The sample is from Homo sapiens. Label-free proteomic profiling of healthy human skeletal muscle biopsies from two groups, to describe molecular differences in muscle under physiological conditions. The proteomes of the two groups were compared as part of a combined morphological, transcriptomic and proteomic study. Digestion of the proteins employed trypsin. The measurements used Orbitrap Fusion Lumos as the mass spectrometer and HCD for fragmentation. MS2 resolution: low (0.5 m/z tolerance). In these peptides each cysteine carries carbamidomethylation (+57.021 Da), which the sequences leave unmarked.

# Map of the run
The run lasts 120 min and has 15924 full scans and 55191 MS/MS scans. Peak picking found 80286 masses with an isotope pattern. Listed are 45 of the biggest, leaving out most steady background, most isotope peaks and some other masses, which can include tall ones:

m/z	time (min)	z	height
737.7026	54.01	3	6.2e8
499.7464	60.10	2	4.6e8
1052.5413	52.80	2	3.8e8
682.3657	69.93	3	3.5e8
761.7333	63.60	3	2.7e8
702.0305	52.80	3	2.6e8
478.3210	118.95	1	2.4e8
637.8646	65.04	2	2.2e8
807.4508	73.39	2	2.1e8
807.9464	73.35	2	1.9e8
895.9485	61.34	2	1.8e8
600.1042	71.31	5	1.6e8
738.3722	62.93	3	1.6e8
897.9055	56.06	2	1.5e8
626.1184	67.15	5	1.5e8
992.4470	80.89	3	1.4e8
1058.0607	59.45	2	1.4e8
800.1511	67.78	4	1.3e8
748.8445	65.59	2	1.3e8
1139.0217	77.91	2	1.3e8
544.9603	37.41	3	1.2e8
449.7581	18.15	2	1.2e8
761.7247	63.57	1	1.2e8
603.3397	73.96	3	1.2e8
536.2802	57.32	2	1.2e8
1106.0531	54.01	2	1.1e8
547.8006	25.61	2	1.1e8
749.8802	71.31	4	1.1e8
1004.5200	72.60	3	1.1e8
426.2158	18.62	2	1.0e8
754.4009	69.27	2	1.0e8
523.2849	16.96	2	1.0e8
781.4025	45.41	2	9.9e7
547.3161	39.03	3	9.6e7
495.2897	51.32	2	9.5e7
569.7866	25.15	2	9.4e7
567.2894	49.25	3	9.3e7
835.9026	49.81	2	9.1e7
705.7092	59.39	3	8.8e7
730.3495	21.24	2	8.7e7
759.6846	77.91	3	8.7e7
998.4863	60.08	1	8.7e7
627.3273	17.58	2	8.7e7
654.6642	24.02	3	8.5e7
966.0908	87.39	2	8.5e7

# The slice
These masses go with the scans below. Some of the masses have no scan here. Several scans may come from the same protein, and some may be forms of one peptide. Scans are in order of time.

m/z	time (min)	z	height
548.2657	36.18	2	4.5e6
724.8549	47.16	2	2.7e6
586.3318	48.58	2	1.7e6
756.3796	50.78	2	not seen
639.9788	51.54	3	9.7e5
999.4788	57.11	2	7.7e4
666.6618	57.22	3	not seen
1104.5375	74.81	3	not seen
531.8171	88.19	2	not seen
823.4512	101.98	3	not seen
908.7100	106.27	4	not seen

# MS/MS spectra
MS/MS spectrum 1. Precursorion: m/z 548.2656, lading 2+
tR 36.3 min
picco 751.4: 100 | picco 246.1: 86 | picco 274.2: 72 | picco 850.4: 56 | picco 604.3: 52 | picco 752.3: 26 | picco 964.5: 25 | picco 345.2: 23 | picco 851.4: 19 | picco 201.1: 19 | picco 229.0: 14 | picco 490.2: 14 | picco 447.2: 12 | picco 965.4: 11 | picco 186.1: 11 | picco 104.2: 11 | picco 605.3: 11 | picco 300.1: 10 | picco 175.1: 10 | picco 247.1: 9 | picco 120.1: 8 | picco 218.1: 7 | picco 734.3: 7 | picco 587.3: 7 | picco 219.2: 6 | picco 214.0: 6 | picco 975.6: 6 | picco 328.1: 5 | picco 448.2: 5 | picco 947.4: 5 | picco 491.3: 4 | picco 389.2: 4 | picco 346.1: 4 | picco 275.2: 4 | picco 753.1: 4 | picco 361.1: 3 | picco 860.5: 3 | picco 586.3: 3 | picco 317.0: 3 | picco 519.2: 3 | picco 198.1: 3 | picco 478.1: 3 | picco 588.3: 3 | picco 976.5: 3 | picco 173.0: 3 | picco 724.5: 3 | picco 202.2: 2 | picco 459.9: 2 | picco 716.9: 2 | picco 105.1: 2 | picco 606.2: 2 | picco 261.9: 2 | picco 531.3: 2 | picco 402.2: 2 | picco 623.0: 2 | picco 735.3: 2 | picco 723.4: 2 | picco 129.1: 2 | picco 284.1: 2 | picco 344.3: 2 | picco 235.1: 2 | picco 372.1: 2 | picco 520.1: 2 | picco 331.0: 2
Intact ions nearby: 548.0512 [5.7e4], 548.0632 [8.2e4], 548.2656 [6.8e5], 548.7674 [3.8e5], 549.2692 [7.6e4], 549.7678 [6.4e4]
Peak identities: 175.1 is y1 +R, 274.2 is y2 +V, 389.2 is y3 +D, 490.2 is y4 +T, 604.3 is y5 +N, 751.4 is y6 +F, 850.4 is y7 +V, 964.5 is y8 +N, 246.1 is b2 +MN, 345.2 is b3 +V, 586.3 is y5-H2O, 587.3 is y5-NH3, 734.3 is y6-NH3, 947.4 is y8-NH3, 229.0 is b2-NH3, 328.1 is b3-NH3, 218.1 is a2, 120.1 is imm. F, 491.3 is y4 iso1, 605.3 is y5 iso1, 735.3 is y6-NH3 iso1, 752.3 is y6 iso1, 851.4 is y7 iso1, 965.4 is y8 iso1
Putative peptide: MNVFNTDVR - confident
Source protein: Sarcoplasmic/endoplasmic reticulum calcium ATPase 1 (ATP2A1, O14983)

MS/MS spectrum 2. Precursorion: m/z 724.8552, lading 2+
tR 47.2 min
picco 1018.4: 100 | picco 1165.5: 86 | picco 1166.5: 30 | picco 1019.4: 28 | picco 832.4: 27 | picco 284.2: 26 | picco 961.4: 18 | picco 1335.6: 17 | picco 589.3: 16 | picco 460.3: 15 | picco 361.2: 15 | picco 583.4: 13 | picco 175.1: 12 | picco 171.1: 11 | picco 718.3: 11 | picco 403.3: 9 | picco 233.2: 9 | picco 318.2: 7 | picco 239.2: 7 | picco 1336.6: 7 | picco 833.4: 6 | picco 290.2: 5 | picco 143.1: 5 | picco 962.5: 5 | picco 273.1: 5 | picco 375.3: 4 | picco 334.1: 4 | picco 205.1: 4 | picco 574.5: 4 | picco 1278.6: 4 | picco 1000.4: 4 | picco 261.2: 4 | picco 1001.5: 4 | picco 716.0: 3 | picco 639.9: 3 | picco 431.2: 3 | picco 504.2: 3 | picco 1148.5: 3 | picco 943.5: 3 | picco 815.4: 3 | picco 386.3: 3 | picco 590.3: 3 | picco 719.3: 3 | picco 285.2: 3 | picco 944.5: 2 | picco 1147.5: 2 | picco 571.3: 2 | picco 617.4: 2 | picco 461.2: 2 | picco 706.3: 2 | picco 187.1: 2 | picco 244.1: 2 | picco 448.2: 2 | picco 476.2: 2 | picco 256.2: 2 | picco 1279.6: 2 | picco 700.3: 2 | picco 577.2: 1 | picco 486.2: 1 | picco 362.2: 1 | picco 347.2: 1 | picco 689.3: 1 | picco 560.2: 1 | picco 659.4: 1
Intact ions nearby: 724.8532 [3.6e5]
Peak identities: 175.1 is y1 +R, 290.2 is y2 +D, 361.2 is y3 +A, 460.3 is y4 +V, 589.3 is y5 +E, 718.3 is y6 +E, 832.4 is y7 +N, 961.4 is y8 +E, 1018.4 is y9 +G, 1165.5 is y10 +F, 583.4 is y10^2, 1278.6 is y11 +I, 639.9 is y11^2, 1335.6 is y12 +G, 171.1 is b2 +IG, 284.2 is b3 +I, 431.2 is b4 +F, 617.4 is b6 +GE, 273.1 is y2-NH3, 571.3 is y5-H2O, 700.3 is y6-H2O, 815.4 is y7-NH3, 943.5 is y8-H2O, 1000.4 is y9-H2O, 1147.5 is y10-H2O, 1148.5 is y10-NH3, 143.1 is a2, 256.2 is a3, 403.3 is a4, 716.0 is parent-H2O^2, 362.2 is y3 iso1, 461.2 is y4 iso1, 590.3 is y5 iso1, 719.3 is y6 iso1, 833.4 is y7 iso1, 962.5 is y8 iso1, 1019.4 is y9 iso1, 1166.5 is y10 iso1, 1279.6 is y11 iso1, 1336.6 is y12 iso1
Putative peptide: IGIFGENEEVADR - confident
Source protein: Sarcoplasmic/endoplasmic reticulum calcium ATPase 1 (ATP2A1, O14983)

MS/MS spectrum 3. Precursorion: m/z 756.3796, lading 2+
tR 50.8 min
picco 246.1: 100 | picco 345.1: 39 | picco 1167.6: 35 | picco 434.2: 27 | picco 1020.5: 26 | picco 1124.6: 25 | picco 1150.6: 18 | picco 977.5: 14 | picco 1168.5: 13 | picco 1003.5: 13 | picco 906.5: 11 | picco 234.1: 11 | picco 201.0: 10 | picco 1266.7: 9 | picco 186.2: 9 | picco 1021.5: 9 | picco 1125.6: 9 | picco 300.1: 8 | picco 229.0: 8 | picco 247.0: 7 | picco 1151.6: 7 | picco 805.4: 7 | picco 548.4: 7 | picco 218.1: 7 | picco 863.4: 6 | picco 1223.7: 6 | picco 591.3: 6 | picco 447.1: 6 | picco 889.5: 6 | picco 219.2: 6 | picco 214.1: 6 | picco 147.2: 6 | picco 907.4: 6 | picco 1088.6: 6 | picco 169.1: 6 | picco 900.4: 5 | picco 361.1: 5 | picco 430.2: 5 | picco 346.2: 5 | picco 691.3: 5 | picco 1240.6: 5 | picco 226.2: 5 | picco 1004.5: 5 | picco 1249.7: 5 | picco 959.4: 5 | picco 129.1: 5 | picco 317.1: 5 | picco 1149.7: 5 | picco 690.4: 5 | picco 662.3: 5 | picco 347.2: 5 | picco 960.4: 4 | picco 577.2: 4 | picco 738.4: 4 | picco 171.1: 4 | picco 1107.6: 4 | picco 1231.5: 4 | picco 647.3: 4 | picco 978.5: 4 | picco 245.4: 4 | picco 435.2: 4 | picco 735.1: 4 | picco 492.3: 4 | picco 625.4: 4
Relative to scan 1, the neutral mass is about 416.23 Da heavier. Recurring here: that scan's b2 and b3. Shifted by that mass: that scan's y1 to 591.3 (y5 here), y2 to 690.4 (y6 here), y4 to 906.5 (y8 here), y5 to 1020.5 (y9 here), y6 to 1167.6 (y10 here).
Peak identities: 147.2 is y1 +K, 234.1 is y2 +S, 347.2 is y3 +L, 434.2 is y4 +S, 591.3 is y5 +R[+0.9840], 690.4 is y6 +V, 906.5 is y8 +TD, 1020.5 is y9 +N, 1167.6 is y10 +F, 1266.7 is y11 +V, 246.1 is b2 +MN, 345.1 is b3 +V, 492.3 is b4 +F, 129.1 is y1-H2O, 889.5 is y8-NH3, 1003.5 is y9-NH3, 1150.6 is y10-NH3, 1249.7 is y11-NH3, 229.0 is b2-NH3, 218.1 is a2, 317.1 is a3, 435.2 is y4 iso1, 907.4 is y8 iso1, 1004.5 is y9-NH3 iso1, 1021.5 is y9 iso1, 1151.6 is y10-NH3 iso1, 1168.5 is y10 iso1
Putative peptide: MNVFNTDVR[+0.9840]SLSK - probable
Source protein: Sarcoplasmic/endoplasmic reticulum calcium ATPase 1 (ATP2A1, O14983)

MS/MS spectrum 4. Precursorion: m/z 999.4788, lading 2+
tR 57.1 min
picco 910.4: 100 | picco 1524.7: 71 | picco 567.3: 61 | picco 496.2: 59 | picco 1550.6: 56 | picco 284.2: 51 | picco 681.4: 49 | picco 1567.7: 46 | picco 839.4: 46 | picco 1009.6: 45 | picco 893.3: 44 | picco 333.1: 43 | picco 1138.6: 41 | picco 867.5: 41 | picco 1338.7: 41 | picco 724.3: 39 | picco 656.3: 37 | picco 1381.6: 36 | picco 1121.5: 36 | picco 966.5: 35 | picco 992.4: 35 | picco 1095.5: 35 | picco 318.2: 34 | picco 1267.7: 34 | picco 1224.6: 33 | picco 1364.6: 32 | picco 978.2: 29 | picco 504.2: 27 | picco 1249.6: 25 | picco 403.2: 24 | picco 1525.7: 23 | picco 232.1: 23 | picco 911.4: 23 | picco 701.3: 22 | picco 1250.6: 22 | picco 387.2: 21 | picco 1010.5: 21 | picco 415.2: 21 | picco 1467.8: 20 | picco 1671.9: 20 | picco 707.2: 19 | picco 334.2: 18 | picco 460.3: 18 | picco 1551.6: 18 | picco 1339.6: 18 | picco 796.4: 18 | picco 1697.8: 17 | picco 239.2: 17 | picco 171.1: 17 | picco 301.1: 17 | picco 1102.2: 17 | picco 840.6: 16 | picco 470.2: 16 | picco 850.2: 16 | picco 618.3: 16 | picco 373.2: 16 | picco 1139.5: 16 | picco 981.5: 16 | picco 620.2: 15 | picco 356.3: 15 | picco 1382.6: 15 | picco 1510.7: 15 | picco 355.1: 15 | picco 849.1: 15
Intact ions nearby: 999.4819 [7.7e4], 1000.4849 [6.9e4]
Relative to scan 2, this peptide measures about 549.25 Da heavier. Recurring here: scan 2's b2 and b3. Shifted by that mass: that scan's y1 to 724.3 (y6 here), y2 to 839.4 (y7 here), y3 to 910.4 (y8 here), y4 to 1009.6 (y9 here), y5 to 1138.6 (y10 here).
Peak identities: 232.1 is y2 +GR, 333.1 is y3 +T, 496.2 is y4 +Y, 567.3 is y5 +A, 724.3 is y6 +R[+0.9840], 839.4 is y7 +D, 910.4 is y8 +A, 1009.6 is y9 +V, 1138.6 is y10 +E, 1267.7 is y11 +E, 1381.6 is y12 +N, 1510.7 is y13 +E, 1567.7 is y14 +G, 171.1 is b2 +IG, 284.2 is b3 +I, 1249.6 is y11-H2O, 1364.6 is y12-NH3, 1697.8 is y15-NH3, 849.1 is y15-H2O^2, 470.2 is b5-H2O, 403.2 is a4, 460.3 is a5, 840.6 is y7 iso1, 911.4 is y8 iso1, 1010.5 is y9 iso1, 1139.5 is y10 iso1, 1382.6 is y12 iso1
Putative peptide: IGIFGENEEVADR[+0.9840]AYTGR - probable
Source protein: Sarcoplasmic/endoplasmic reticulum calcium ATPase 1 (ATP2A1, O14983)

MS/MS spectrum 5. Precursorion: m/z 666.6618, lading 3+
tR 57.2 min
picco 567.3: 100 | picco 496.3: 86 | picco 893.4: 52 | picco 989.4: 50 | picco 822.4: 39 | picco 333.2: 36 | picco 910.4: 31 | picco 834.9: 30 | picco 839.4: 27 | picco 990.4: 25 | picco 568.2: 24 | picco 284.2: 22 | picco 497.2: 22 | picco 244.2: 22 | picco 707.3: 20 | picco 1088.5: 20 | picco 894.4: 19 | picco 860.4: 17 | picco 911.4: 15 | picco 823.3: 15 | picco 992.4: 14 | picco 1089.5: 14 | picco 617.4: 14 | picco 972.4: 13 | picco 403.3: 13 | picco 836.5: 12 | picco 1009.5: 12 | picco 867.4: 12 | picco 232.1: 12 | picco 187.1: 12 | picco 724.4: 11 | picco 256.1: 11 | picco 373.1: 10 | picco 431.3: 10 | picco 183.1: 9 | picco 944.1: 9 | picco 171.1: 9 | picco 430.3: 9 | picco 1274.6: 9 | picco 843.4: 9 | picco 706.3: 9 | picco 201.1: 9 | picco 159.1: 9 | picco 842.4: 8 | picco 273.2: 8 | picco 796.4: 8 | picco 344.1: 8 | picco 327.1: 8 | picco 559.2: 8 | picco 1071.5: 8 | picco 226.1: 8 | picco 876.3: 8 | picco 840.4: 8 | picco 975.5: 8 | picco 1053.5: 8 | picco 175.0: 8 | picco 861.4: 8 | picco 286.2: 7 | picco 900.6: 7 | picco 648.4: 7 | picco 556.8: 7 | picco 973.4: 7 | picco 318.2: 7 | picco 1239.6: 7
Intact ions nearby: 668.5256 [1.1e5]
The same neutral mass as scan 4, at another charge and at about the same time. Shared peaks include that scan's y2, y3, y4, y5, y6, y7, y8 and y9.
Peak identities: 175.0 is y1 +R, 232.1 is y2 +G, 333.2 is y3 +T, 496.3 is y4 +Y, 567.3 is y5 +A, 724.4 is y6 +R[+0.9840], 839.4 is y7 +D, 910.4 is y8 +A, 1009.5 is y9 +V, 171.1 is b2 +IG, 284.2 is b3 +I, 431.3 is b4 +F, 617.4 is b6 +GE, 860.4 is b8 +NE, 989.4 is b9 +E, 1088.5 is b10 +V, 1274.6 is b12 +AD, 706.3 is y6-H2O, 822.4 is y7-NH3, 893.4 is y8-NH3, 992.4 is y9-NH3, 842.4 is b8-H2O, 843.4 is b8-NH3, 972.4 is b9-NH3, 1071.5 is b10-NH3, 256.1 is a3, 403.3 is a4, 707.3 is y6-NH3 or b13-H2O^2, 497.2 is y4 iso1, 568.2 is y5 iso1, 823.3 is y7-NH3 iso1, 840.4 is y7 iso1, 861.4 is b8 iso1, 894.4 is y8-NH3 iso1, 911.4 is y8 iso1, 973.4 is b9-NH3 iso1, 990.4 is b9 iso1, 1089.5 is b10 iso1
Putative peptide: IGIFGENEEVADR[+0.9840]AYTGR - probable
Source protein: Sarcoplasmic/endoplasmic reticulum calcium ATPase 1 (ATP2A1, O14983)

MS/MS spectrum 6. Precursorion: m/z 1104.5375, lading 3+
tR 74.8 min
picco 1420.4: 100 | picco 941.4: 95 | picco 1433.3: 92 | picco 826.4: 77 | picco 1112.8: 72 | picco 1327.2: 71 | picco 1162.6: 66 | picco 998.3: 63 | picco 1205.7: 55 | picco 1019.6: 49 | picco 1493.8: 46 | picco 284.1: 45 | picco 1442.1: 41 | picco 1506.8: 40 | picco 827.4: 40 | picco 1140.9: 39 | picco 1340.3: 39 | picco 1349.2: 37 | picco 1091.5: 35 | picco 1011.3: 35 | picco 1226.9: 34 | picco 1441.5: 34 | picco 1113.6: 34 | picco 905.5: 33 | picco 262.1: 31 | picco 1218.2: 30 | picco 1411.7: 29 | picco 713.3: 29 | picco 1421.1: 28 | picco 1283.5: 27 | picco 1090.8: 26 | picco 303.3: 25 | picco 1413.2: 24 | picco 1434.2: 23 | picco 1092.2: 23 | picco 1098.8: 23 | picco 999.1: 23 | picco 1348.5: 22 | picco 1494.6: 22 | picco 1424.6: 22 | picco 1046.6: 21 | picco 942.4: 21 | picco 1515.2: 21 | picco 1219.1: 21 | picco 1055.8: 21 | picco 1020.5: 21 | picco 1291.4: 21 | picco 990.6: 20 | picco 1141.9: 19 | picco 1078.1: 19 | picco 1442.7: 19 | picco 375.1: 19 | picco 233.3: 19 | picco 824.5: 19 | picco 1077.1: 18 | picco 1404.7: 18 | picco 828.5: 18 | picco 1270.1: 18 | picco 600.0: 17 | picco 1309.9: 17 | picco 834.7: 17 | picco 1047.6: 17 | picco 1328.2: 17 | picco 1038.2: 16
Peak identities: 303.3 is y2 +QR, 713.3 is y6, 826.4 is y7 +L, 941.4 is y8 +D, 905.5 is y15^2, 1019.6 is y17^2 +R[+0.9840]A, 1077.1 is y18^2 +D, 1112.8 is y19^2 +A, 1226.9 is y21^2 +EV, 1441.5 is y25^2, 284.1 is b3 +IGI, 990.6 is b18^2, 1291.4 is y22^2 or b23-H2O^2, 1348.5 is b24^2 or y23^2, 1098.8 is parent-H2O^3, 827.4 is y7 iso1, 942.4 is y8 iso1
Putative peptide: IGIFGENEEVADR[+0.9840]AYTGREFDDLPLAEQR - possible; IGIFGENEEVADRAYTGR[+0.9840]EFDDLPLAEQR - unlikely
These differ only in where the modification sits.
Source protein: Sarcoplasmic/endoplasmic reticulum calcium ATPase 1 (ATP2A1, O14983)

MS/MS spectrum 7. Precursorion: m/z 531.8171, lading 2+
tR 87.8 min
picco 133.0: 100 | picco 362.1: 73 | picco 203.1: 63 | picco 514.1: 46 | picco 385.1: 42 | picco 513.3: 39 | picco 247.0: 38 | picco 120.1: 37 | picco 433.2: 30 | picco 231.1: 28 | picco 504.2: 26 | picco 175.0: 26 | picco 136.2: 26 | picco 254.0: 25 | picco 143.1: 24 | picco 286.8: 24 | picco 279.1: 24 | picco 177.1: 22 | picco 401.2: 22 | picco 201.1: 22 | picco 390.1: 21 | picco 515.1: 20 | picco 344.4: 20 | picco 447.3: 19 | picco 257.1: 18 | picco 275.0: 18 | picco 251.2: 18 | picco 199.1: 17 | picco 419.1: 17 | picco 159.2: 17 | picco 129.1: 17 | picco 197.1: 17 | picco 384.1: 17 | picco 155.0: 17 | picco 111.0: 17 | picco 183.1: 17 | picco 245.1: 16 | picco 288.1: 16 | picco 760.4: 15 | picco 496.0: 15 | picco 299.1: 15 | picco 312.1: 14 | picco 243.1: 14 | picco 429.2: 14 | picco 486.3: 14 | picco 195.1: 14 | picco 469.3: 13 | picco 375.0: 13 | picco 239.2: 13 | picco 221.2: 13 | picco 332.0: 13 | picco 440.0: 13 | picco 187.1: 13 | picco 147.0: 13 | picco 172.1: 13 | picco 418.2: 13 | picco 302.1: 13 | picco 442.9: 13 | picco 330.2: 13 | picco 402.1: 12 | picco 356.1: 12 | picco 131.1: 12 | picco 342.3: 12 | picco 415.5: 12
Peak identities: nothing assigned
Putative peptide: unidentified

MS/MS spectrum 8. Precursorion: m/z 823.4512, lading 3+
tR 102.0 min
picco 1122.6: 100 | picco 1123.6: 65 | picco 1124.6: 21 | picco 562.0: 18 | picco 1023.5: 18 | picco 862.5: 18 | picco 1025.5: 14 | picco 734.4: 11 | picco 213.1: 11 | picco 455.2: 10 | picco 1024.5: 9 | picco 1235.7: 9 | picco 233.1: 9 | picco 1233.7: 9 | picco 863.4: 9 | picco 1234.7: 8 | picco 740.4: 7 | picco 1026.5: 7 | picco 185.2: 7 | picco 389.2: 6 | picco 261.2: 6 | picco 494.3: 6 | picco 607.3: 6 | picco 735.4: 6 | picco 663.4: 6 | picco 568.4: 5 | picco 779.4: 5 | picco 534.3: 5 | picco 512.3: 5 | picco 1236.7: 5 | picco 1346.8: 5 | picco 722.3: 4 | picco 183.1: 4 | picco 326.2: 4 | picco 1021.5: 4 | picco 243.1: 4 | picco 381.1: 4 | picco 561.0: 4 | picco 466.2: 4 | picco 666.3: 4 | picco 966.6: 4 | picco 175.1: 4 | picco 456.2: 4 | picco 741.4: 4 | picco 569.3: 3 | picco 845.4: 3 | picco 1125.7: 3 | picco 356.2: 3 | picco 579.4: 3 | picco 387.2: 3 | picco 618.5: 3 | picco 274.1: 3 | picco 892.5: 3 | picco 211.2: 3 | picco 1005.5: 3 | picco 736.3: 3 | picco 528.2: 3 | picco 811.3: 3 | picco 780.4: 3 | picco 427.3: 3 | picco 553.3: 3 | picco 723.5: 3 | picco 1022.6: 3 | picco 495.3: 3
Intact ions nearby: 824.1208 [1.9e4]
Peak identities: 175.1 is y1 +R, 274.1 is y2 +V, 387.2 is y3 +L, 534.3 is y4 +F, 663.4 is y5 +E, 734.4 is y6 +A, 862.5 is y7 +Q, 1025.5 is y8 +Y, 1122.6 is y9 +P, 562.0 is y9^2, 1235.7 is y10 +L, 213.1 is b2 +LV, 326.2 is b3 +L, 455.2 is b4 +E, 568.4 is b5 +I, 740.4 is b7 +GD, 966.6 is b9 +PE, 1023.5 is b10 +G, 561.0 is b11^2 +P, 1233.7 is b12 +L, 1346.8 is b13 +L, 845.4 is y7-NH3, 607.3 is b6-H2O, 1005.5 is b10-H2O, 185.2 is a2, 427.3 is a4, 456.2 is b4 iso1, 735.4 is y6 iso1, 741.4 is b7 iso1, 863.4 is y7 iso1, 1024.5 is b10 iso1, 1026.5 is y8 iso1, 1123.6 is y9 iso1, 1234.7 is b12 iso1, 1236.7 is y10 iso1
Putative peptide: LVLEIGDPEGPLLPYQAEFLVR - confident
Source protein: Alpha-sarcoglycan (SGCA, Q16586)

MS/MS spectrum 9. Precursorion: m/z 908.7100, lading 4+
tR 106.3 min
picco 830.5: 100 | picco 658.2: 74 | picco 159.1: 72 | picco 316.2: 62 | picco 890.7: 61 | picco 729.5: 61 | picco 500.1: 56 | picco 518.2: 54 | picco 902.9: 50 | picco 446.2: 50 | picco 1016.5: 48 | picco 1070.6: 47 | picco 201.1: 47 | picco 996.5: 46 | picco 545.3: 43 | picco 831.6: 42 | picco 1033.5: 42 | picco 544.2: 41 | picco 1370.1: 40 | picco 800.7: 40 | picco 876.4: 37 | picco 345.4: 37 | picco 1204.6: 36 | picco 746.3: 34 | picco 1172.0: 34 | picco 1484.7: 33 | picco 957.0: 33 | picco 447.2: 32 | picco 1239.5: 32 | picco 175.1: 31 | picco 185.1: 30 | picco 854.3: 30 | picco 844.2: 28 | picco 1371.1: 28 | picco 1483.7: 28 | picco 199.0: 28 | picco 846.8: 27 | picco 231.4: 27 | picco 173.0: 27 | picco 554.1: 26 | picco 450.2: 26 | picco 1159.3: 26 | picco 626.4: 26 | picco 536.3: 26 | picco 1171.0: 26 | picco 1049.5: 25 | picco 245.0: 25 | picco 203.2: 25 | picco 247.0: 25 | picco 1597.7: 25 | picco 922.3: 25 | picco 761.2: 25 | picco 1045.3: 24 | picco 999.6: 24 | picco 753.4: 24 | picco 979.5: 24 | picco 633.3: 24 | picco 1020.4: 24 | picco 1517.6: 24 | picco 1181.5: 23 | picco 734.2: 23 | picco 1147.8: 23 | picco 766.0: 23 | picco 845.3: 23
Peak identities: 175.1 is y1 +R, 345.4 is y3 +GL, 446.2 is y4 +T, 545.3 is y5 +V, 658.2 is y6 +L, 729.5 is y7 +A, 830.5 is y8 +T, 1016.5 is y9 +W, 201.1 is b2 +SL, 316.2 is b3 +D, 518.2 is b5 +MA, 746.3 is b7 +ID, 1045.3 is b10 +PDS, 876.4 is b16^2, 173.0 is a2 or y3^2, 999.6 is y9-NH3 or b18-H2O^2, 1049.5 is b19-NH3^2 or b19-H2O^2, 159.1 is imm. W, 831.6 is y8 iso1
Putative peptide: SLDMAIDPDSLTYTVQHQVLGSDQWTALVTGLR at M+1 - probable
Source protein: Striated muscle preferentially expressed protein kinase (SPEG, Q15772)

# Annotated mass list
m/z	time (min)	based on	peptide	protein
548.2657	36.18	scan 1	MNVFNTDVR	ATP2A1
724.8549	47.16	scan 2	IGIFGENEEVADR	ATP2A1
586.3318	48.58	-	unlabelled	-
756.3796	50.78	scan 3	MNVFNTDVR[+0.9840]SLSK	ATP2A1
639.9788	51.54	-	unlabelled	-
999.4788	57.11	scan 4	IGIFGENEEVADR[+0.9840]AYTGR	ATP2A1
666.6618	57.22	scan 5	IGIFGENEEVADR[+0.9840]AYTGR	ATP2A1
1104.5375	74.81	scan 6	IGIFGENEEVADR[+0.9840]AYTGREFDDLPLAEQR (site uncertain)	ATP2A1
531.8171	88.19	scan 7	unlabelled	-
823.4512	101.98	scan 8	LVLEIGDPEGPLLPYQAEFLVR	SGCA
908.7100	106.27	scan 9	SLDMAIDPDSLTYTVQHQVLGSDQWTALVTGLR at M+1	SPEG

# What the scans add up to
- Scans 1, 2, 3, 4, 5 and 6: 5 peptides of Sarcoplasmic/endoplasmic reticulum calcium ATPase 1 (ATP2A1, O14983). These scans cover residues 452-464 and 639-667 of its 1001 residues.